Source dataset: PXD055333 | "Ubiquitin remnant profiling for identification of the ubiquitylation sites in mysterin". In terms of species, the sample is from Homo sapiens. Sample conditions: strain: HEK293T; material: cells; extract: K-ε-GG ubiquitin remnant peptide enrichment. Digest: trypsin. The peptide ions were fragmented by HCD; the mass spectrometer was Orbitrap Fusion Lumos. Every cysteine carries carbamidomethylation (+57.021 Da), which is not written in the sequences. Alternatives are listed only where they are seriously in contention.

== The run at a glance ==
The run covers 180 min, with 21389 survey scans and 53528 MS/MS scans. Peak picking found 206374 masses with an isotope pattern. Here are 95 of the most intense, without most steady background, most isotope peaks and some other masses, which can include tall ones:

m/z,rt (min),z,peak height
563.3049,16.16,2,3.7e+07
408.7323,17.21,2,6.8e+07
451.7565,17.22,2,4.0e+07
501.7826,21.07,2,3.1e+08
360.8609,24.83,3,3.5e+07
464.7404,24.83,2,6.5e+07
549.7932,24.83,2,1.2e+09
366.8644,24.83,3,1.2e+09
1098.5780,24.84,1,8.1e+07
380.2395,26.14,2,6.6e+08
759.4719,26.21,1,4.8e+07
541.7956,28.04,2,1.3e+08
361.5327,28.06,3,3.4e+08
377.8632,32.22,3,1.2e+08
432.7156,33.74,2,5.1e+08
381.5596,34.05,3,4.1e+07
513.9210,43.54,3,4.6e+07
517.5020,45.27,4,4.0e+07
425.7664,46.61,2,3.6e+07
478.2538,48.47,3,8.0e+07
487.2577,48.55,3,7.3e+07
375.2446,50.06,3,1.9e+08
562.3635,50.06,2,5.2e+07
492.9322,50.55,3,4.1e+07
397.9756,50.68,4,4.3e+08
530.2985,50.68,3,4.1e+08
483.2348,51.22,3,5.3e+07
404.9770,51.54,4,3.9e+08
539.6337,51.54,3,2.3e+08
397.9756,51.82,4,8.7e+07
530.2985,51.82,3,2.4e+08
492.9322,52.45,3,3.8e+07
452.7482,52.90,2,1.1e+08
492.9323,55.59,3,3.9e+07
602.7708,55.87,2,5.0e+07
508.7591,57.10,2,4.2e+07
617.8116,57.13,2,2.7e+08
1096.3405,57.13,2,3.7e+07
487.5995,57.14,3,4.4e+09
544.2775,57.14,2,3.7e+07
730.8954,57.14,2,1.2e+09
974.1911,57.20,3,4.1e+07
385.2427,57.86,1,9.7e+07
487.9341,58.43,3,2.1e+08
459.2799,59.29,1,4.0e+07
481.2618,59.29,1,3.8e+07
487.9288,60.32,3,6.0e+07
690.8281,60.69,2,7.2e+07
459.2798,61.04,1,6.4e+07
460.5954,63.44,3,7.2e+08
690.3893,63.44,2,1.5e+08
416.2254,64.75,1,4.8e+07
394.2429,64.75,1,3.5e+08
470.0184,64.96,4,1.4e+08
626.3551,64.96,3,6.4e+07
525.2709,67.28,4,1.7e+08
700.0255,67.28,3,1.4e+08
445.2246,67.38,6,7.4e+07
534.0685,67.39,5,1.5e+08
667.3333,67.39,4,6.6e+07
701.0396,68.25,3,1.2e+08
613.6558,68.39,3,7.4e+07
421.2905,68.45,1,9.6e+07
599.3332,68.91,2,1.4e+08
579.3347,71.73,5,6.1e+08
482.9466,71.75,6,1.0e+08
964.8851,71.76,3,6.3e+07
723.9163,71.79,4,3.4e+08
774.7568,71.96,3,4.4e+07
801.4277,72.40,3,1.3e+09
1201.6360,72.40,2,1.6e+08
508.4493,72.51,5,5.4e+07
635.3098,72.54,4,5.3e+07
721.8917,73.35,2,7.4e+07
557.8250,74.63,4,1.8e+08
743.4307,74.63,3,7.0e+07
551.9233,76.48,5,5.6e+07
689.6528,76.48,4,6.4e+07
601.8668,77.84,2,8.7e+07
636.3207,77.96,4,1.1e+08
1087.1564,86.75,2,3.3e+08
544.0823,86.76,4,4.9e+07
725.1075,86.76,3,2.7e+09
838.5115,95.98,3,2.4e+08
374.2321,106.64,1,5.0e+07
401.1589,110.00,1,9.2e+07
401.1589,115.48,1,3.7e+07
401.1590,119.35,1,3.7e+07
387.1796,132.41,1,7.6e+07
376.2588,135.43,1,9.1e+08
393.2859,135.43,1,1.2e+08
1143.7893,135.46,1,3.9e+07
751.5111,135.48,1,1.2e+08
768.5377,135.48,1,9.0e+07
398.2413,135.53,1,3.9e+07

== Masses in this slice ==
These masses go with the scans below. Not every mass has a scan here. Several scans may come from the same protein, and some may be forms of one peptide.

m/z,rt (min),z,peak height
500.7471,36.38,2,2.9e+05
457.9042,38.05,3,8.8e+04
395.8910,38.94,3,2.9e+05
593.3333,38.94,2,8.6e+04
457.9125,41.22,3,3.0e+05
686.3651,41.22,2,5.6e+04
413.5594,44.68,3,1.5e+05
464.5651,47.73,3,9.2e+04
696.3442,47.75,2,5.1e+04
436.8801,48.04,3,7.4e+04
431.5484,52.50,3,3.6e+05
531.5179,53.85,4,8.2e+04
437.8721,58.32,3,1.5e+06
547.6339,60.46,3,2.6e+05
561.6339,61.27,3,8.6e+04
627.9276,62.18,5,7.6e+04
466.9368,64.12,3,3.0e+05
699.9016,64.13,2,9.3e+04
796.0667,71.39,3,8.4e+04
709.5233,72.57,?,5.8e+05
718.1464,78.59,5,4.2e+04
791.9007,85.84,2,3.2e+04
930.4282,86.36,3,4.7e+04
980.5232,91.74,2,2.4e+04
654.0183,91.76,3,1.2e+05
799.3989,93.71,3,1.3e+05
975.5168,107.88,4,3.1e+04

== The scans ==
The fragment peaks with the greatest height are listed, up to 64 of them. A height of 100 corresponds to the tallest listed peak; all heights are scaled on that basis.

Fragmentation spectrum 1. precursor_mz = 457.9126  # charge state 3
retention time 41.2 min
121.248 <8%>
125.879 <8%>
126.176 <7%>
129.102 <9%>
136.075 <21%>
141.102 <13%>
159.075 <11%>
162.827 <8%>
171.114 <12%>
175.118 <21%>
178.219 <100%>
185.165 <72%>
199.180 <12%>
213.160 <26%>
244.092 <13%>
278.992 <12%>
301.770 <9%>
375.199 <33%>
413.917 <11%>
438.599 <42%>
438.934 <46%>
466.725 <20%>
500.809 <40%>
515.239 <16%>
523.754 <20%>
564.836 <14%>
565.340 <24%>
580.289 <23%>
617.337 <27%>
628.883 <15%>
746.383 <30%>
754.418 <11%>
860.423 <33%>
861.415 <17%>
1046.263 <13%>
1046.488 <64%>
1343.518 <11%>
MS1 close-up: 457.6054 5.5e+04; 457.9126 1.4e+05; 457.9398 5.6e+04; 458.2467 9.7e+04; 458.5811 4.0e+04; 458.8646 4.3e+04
Fragment matches: {"y1 +R": 175.118, "y3 +AE": 375.199, "y4 +K[GG]": 617.337, "y5 +E": 746.383, "y6 +N": 860.423, "y8 +GE": 1046.488, "y9++ +I": 580.289, "b2 +VL": 213.160, "y8-NH3++": 515.239, "a2": 185.165, "int. IG": 171.114, "int. EN": 244.092}
Putative peptide: VLIGENEK[GG]AER, confident
From: Double-stranded RNA-specific adenosine deaminase (ADAR, P55265)

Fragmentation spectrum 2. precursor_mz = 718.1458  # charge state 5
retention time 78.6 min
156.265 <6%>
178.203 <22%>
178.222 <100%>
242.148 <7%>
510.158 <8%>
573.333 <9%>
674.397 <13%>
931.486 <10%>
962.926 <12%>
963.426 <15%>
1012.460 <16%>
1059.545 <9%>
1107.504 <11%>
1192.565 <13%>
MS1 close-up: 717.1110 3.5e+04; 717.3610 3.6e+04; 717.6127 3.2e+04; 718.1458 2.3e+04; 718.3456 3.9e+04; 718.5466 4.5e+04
Fragment matches: none made
Putative peptide: no confident match

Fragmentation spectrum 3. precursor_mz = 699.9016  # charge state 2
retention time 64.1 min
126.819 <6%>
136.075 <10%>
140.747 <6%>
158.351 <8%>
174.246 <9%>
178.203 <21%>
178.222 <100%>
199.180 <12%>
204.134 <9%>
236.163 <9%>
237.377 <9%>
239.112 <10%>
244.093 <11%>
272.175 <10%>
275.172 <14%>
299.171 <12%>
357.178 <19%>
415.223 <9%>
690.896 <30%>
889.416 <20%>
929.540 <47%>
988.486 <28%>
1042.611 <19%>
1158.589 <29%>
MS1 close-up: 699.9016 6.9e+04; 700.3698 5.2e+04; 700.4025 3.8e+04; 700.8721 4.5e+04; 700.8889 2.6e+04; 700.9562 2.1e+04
Fragment matches: {"y2 +GK": 204.134, "y3 +A": 275.172, "y8": 929.540, "y9 +L": 1042.611, "b2 +QD": 244.093, "b3 +L": 357.178, "parent-H2O++": 690.896}
Putative peptide: QDLLAEK[GG]VLAGK, fairly confident
From: Guanine nucleotide-binding protein G(s) subunit alpha isoforms short (GNAS, P63092)

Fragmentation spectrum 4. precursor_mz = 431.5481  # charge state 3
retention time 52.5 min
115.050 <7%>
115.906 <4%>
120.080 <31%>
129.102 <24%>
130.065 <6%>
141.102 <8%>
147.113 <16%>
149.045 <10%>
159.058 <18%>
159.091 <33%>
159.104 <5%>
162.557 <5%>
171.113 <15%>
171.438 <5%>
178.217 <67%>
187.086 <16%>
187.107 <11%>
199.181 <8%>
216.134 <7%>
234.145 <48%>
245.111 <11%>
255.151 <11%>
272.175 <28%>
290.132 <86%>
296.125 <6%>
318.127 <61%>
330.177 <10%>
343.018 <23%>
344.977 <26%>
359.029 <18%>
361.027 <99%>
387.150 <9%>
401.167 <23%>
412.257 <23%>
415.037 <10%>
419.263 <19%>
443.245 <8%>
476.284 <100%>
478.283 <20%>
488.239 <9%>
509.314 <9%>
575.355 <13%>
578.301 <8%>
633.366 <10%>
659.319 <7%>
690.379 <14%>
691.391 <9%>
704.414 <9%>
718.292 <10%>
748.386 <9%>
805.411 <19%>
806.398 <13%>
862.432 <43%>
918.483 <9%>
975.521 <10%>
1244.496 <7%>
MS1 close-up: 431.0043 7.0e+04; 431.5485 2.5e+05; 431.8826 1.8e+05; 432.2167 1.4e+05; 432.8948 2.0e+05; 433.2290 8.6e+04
Fragment matches: {"y1 +K": 147.113, "y2 +S": 234.145, "y3 +K[GG]": 476.284, "y4 +V": 575.355, "y5 +D": 690.379, "y6 +D": 805.411, "y7 +G": 862.432, "y8 +L": 975.521, "b2 +MW": 318.127, "b4 +LG": 488.239, "b6 +DD": 718.292, "y1-H2O": 129.102, "y2-H2O": 216.134, "a2": 290.132, "int. LG": 171.113, "int. K[GG]S": 330.177, "int. LGDD": 401.167, "imm. W": 159.091}
Putative peptide: MWLGDDVK[GG]SK, confident
From: Bifunctional UDP-N-acetylglucosamine 2-epimerase/N-acetylmannosamine kinase (GNE, Q9Y223)

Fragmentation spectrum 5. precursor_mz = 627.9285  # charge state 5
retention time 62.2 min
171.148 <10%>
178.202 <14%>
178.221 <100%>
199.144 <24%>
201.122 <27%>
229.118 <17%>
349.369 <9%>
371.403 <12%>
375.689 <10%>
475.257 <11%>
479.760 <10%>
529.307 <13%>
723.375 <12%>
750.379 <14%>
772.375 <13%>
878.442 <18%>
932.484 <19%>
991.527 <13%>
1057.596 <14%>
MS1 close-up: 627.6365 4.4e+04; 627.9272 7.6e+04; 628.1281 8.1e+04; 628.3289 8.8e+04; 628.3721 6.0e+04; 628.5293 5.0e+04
Fragment matches: {"y4": 475.257, "y6 +FQ": 750.379, "y6++": 375.689, "y8 +GA": 878.442, "y9 +L": 991.527, "b2 +ID": 229.118, "a2": 201.122}
Putative peptide: IDIGAVYSHRPNQHNTVK[GG]LGAFQAQEK, tentative
From: DNA primase small subunit (PRIM1, P49642), if the peptide is right

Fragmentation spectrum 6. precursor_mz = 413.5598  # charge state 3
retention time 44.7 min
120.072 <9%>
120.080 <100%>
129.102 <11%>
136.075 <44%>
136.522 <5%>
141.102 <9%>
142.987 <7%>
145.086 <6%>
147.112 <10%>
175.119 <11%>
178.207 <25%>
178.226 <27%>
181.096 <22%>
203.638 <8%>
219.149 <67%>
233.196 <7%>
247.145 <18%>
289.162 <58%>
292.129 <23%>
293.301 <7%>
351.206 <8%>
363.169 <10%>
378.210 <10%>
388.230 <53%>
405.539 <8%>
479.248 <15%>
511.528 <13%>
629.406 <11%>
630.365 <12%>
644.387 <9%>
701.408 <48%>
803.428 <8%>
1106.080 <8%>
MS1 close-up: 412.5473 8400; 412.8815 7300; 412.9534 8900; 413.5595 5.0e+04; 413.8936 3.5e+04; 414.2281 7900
Fragment matches: {"y1 +R": 175.119, "y3 +GG": 289.162, "y3++": 145.086, "y4 +V": 388.230, "y5 +K[GG]": 630.365, "y6 +A": 701.408, "y6++": 351.206, "b2 +FV": 247.145, "a2": 219.149, "int. YQ": 292.129, "int. YQA": 363.169, "imm. F": 120.080, "imm. Y": 136.075}
Putative peptide: FVYQAK[GG]VGGR, confident
From: Double-stranded RNA-specific adenosine deaminase (ADAR, P55265)

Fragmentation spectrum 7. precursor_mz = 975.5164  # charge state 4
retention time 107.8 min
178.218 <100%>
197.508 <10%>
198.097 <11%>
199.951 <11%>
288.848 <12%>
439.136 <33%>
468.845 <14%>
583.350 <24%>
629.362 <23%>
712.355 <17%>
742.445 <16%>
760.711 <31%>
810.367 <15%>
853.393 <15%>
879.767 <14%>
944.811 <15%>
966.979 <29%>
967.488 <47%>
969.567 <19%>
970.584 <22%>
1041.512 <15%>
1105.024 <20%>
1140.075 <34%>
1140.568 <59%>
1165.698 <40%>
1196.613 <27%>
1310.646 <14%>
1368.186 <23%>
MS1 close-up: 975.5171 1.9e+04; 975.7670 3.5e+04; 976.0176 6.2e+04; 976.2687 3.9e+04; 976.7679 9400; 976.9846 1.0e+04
Fragment matches: {"y6": 629.362, "y7 +L": 742.445, "y9 +VQ": 969.567, "y11 +PV": 1165.698, "y11++": 583.350, "b12++": 712.355, "b17++": 966.979, "b20++ +FQA": 1140.075, "b21++ +I": 1196.613, "b23++ +LD": 1310.646, "b15-NH3++": 853.393, "b17++ M+1": 967.488, "b20++ M+1": 1140.568}
Putative peptide: K[GG]PSPEELDKGIDPDSPLFQAILDNPVVQLGLTNPK, leaning or KPSPEELDK[GG]GIDPDSPLFQAILDNPVVQLGLTNPK, doubtful
Localization is not certain.
From: Ubiquitin-associated domain-containing protein 1 (UBAC1, Q9BSL1)

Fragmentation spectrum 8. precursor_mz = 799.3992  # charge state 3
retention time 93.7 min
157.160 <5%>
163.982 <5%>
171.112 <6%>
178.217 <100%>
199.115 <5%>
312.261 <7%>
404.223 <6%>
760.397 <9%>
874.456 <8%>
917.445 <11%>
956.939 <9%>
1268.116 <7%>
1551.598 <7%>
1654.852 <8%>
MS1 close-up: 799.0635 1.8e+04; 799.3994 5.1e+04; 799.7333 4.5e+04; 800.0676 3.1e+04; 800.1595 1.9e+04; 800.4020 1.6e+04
Fragment matches: {"y15++": 956.939, "b2 +AV": 171.112, "b7": 760.397}
Putative peptide: AVISLM[Oxidation]EMGFDEK[GG]EVIDALR, tentative or AVISLMEM[Oxidation]GFDEK[GG]EVIDALR, doubtful
Localization is not certain.
From: Ubiquitin-associated domain-containing protein 1 (UBAC1, Q9BSL1), if the peptide is right

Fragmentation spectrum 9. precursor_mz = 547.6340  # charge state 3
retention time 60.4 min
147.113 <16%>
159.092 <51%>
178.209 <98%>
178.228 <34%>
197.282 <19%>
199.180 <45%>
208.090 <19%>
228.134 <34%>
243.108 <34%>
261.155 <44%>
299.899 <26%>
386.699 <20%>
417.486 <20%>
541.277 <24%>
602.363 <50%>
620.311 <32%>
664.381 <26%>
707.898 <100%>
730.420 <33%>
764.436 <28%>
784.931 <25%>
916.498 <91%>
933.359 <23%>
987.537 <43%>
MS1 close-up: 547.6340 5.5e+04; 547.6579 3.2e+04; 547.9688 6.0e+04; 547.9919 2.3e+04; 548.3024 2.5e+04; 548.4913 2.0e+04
Fragment matches: {"y1 +K": 147.113, "y2 +N": 261.155, "y4 +K[GG]V": 602.363, "y5 +Q": 730.420, "y6 +W": 916.498, "y7 +A": 987.537, "y10++ +LNI": 664.381, "b2 +NQ": 243.108, "b5 +ALN": 541.277, "int. LN": 228.134, "imm. W": 159.092}
Putative peptide: NQALNIAWQK[GG]VNK, confident
From: Structural maintenance of chromosomes protein 2 (SMC2, O95347)

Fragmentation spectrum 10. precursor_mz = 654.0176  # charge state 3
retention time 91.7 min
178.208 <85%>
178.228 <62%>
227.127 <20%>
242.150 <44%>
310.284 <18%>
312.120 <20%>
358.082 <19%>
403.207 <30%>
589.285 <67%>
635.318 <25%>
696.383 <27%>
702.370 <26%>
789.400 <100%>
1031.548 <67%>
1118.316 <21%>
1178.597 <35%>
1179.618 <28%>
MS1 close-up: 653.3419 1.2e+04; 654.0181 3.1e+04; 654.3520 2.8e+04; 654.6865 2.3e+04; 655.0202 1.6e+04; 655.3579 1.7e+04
Fragment matches: {"y3 +NNR": 403.207, "y4 +W": 589.285, "y5 +I": 702.370, "y6 +S": 789.400, "y7 +K[GG]": 1031.548, "y8 +F": 1178.597, "b2 +LQ": 242.150}
Putative peptide: LQEALNLFK[GG]SIWNNR, confident
From: Guanine nucleotide-binding protein G(s) subunit alpha isoforms short (GNAS, P63092)

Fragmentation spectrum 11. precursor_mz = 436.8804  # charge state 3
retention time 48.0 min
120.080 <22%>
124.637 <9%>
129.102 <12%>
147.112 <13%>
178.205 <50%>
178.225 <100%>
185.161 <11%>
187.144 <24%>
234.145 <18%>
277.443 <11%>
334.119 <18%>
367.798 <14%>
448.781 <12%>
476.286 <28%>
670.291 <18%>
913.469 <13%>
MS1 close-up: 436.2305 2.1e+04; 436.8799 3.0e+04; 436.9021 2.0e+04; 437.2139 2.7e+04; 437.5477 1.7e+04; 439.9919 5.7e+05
Compared with scan 4, the neutral mass is about 16.00 Da heavier. The peaks in common include that scan's y1, y2 and y3. Moved by the same mass: that scan's b2 to 334.119.
Fragment matches: {"y1 +K": 147.112, "y2 +S": 234.145, "y3 +K[GG]": 476.286, "b2 +M[Oxidation]W": 334.119, "y1-H2O": 129.102}
Putative peptide: M[Oxidation]WLGDDVK[GG]SK, fairly confident
From: Bifunctional UDP-N-acetylglucosamine 2-epimerase/N-acetylmannosamine kinase (GNE, Q9Y223)

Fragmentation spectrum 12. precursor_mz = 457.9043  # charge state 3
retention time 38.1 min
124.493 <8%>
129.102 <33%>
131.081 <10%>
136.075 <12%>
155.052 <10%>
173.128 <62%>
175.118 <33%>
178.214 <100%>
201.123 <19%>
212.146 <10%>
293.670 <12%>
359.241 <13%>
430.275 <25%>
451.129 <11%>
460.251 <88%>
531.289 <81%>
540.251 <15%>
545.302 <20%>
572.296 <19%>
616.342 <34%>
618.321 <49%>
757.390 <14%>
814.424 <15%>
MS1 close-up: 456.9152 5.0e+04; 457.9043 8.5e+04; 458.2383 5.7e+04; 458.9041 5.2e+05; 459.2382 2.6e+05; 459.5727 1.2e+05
Fragment matches: {"y1 +R": 175.118, "y3 +AL": 359.241, "y4 +A": 430.275, "y5 +D": 545.302, "y6 +A": 616.342}
Putative peptide: QGK[GG]QEAADAALR, fairly confident
From: Double-stranded RNA-specific adenosine deaminase (ADAR, P55265)

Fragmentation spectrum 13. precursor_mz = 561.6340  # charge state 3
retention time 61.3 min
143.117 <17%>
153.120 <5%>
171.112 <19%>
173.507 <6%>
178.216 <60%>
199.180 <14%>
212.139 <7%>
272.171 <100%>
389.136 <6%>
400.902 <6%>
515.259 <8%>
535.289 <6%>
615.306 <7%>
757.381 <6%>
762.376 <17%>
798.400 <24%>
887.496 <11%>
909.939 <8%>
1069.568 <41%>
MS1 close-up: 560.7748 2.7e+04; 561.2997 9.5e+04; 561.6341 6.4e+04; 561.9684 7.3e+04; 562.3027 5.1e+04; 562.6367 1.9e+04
Fragment matches: {"y2 +PR": 272.171, "y5 +EVD": 615.306, "y6 +F": 762.376, "y9 +PPI": 1069.568, "y9++": 535.289, "b2 +VA": 171.112, "a2": 143.117}
Putative peptide: VAGSGK[GG]PPIFEVDPR, fairly confident
From: E3 ubiquitin-protein ligase TRAF7 (TRAF7, Q6Q0C0)

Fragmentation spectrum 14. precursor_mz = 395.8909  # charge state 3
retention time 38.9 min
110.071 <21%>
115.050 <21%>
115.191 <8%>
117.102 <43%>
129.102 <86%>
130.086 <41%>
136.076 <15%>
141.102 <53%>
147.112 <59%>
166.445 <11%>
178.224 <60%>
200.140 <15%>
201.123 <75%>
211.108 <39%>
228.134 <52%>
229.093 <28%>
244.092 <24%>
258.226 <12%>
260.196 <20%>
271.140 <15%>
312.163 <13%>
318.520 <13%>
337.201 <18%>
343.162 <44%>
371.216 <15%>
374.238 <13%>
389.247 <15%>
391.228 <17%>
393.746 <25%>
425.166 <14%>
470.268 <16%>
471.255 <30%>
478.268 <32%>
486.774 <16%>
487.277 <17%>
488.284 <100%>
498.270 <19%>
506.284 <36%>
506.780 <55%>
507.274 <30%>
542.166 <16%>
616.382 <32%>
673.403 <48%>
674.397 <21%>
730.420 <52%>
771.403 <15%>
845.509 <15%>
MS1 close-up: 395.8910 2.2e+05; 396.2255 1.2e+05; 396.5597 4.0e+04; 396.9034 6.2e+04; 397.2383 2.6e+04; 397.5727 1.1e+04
Fragment matches: {"y1 +K": 147.112, "y2 +L": 260.196, "y3 +N": 374.238, "y4 +N": 488.284, "y5 +K[GG]": 730.420, "b2 +VQ": 228.134, "b3 +D": 343.162, "y1-H2O": 129.102, "y1-NH3": 130.086, "y4-H2O": 470.268, "y4-NH3": 471.255, "b2-NH3": 211.108, "a2": 200.140}
Putative peptide: VQDIK[GG]NNLK, confident
From: Guanine nucleotide-binding protein G(s) subunit alpha isoforms short (GNAS, P63092)

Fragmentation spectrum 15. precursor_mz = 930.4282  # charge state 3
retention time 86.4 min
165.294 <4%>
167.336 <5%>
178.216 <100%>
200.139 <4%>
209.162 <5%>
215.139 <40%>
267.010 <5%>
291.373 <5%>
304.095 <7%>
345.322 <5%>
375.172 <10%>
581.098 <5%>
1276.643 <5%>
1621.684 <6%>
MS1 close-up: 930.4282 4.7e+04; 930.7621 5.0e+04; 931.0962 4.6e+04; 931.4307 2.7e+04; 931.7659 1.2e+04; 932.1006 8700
Fragment matches: {"y2 +PV": 215.139, "y3 +C": 375.172, "b3 +DMG": 304.095}
Putative peptide: DMGYGNWISKPQEEK[GG]NFYLCPV, doubtful or DMGYGNWISK[GG]PQEEKNFYLCPV, doubtful
Localization is not certain.
From: Double-stranded RNA-specific adenosine deaminase (ADAR, P55265), if the peptide is right

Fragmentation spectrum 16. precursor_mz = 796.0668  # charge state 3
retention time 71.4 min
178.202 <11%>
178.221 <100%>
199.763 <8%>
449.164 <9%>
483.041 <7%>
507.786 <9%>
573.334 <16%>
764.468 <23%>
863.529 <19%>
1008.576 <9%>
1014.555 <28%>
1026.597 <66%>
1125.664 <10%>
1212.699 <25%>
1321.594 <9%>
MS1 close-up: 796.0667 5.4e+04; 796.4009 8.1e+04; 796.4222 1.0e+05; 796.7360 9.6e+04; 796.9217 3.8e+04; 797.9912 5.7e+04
Fragment matches: {"y4": 573.334, "y9": 1014.555, "y9++": 507.786}
Putative peptide: FQYCVAVGAQTFPSVSAPSK[GG]K, tentative or FQYCVAVGAQTFPSVSAPSKK[GG], doubtful
Localization is not certain.
From: Double-stranded RNA-specific adenosine deaminase (ADAR, P55265), if the peptide is right

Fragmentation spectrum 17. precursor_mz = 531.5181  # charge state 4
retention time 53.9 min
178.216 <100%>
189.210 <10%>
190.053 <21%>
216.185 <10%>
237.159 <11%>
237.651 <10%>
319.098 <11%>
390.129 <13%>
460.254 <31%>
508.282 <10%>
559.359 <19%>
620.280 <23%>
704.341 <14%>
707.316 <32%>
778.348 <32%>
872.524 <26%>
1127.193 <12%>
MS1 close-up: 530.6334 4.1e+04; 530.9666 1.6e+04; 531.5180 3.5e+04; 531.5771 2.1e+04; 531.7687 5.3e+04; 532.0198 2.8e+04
Fragment matches: {"y4": 460.254, "y5 +C": 620.280, "y6 +S": 707.316, "y7 +A": 778.348}
Putative peptide: GLQCHPSK[GG]PLLASCGLDR, tentative
From: WD repeat-containing protein 74 (WDR74, Q6RFH5), if the peptide is right

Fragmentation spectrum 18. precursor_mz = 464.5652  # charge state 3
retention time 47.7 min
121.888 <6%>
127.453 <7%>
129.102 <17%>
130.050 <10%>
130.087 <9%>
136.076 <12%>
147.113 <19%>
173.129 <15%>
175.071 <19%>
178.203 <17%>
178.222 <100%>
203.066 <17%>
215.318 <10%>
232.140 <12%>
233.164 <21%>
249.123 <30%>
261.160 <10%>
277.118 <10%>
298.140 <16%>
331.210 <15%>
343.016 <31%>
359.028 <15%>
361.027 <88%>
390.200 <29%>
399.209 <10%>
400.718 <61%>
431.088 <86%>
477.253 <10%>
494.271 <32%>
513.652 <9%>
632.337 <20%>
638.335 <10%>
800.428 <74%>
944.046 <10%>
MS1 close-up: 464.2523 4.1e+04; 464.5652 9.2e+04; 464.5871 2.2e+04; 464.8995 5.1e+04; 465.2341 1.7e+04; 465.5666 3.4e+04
Fragment matches: {"y1 +K": 147.113, "y4 +GGE": 390.200, "y5 +K[GG]": 632.337, "y7 +PA": 800.428, "y7++": 400.718, "b2 +DS": 203.066, "y1-H2O": 129.102, "y1-NH3": 130.087, "b3-H2O": 298.140, "a2": 175.071}
Putative peptide: DSIFEPAK[GG]GGEK, fairly confident
From: Double-stranded RNA-specific adenosine deaminase (ADAR, P55265)

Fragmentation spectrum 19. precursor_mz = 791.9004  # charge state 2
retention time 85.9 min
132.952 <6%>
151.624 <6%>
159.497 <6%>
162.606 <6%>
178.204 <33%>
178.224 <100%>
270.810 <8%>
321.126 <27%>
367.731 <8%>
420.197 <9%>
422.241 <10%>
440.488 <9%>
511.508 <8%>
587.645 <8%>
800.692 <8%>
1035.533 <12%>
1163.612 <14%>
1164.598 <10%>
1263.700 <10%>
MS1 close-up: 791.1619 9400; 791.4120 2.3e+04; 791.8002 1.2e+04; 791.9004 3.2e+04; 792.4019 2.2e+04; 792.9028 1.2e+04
Fragment matches: {"y4": 422.241, "y9": 1163.612, "b2 +[Acetyl]-MF": 321.126, "b3 +V": 420.197}
Putative peptide: [Acetyl]-MFVQEEK[GG]IFAGK, fairly confident
From: Ubiquitin-associated domain-containing protein 1 (UBAC1, Q9BSL1)

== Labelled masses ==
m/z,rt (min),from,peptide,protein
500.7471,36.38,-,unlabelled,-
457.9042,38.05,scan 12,QGK[GG]QEAADAALR,ADAR
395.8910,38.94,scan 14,VQDIK[GG]NNLK,GNAS
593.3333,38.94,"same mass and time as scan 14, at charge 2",VQDIK[GG]NNLK,GNAS
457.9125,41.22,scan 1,VLIGENEK[GG]AER,ADAR
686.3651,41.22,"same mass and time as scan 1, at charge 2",VLIGENEK[GG]AER,ADAR
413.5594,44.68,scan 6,FVYQAK[GG]VGGR,ADAR
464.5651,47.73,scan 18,DSIFEPAK[GG]GGEK,ADAR
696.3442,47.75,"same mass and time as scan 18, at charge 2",DSIFEPAK[GG]GGEK,ADAR
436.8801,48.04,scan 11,M[Oxidation]WLGDDVK[GG]SK,GNE
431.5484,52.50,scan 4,MWLGDDVK[GG]SK,GNE
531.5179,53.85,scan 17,GLQCHPSK[GG]PLLASCGLDR (uncertain),"WDR74, if the peptide is right"
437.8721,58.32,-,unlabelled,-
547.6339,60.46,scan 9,NQALNIAWQK[GG]VNK,SMC2
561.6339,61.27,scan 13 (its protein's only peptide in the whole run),VAGSGK[GG]PPIFEVDPR,TRAF7 (rests on one peptide)
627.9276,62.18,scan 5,IDIGAVYSHRPNQHNTVK[GG]LGAFQAQEK (uncertain),"PRIM1, if the peptide is right"
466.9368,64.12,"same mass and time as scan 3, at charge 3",QDLLAEK[GG]VLAGK,GNAS
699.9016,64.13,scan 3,QDLLAEK[GG]VLAGK,GNAS
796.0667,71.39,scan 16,FQYCVAVGAQTFPSVSAPSK[GG]K (only a guess),"ADAR, if the peptide is right"
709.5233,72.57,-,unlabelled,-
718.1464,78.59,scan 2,unlabelled,-
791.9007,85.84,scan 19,[Acetyl]-MFVQEEK[GG]IFAGK,UBAC1
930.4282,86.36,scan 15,DMGYGNWISKPQEEK[GG]NFYLCPV (only a guess),"ADAR, if the peptide is right"
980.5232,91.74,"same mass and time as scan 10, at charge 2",LQEALNLFK[GG]SIWNNR,GNAS
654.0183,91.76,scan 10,LQEALNLFK[GG]SIWNNR,GNAS
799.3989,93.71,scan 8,AVISLM[Oxidation]EMGFDEK[GG]EVIDALR (only a guess),"UBAC1, if the peptide is right"
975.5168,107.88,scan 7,K[GG]PSPEELDKGIDPDSPLFQAILDNPVVQLGLTNPK (site uncertain),UBAC1

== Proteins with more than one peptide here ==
- Scans 1, 6, 12 and 18: 4 peptides of Double-stranded RNA-specific adenosine deaminase (ADAR, P55265). These scans cover residues 758-767, 779-801 and 937-948 of its 1226 residues. Scans 15 and 16 may belong here too.
- Scans 3, 10 and 14: 3 peptides of Guanine nucleotide-binding protein G(s) subunit alpha isoforms short (GNAS, P63092). These scans cover residues 92-100, 266-280 and 294-305 of its 394 residues.
- Scans 7 and 19: 2 peptides of Ubiquitin-associated domain-containing protein 1 (UBAC1, Q9BSL1). These scans cover residues 1-12 and 330-364 of its 405 residues. Scan 8 may belong here too.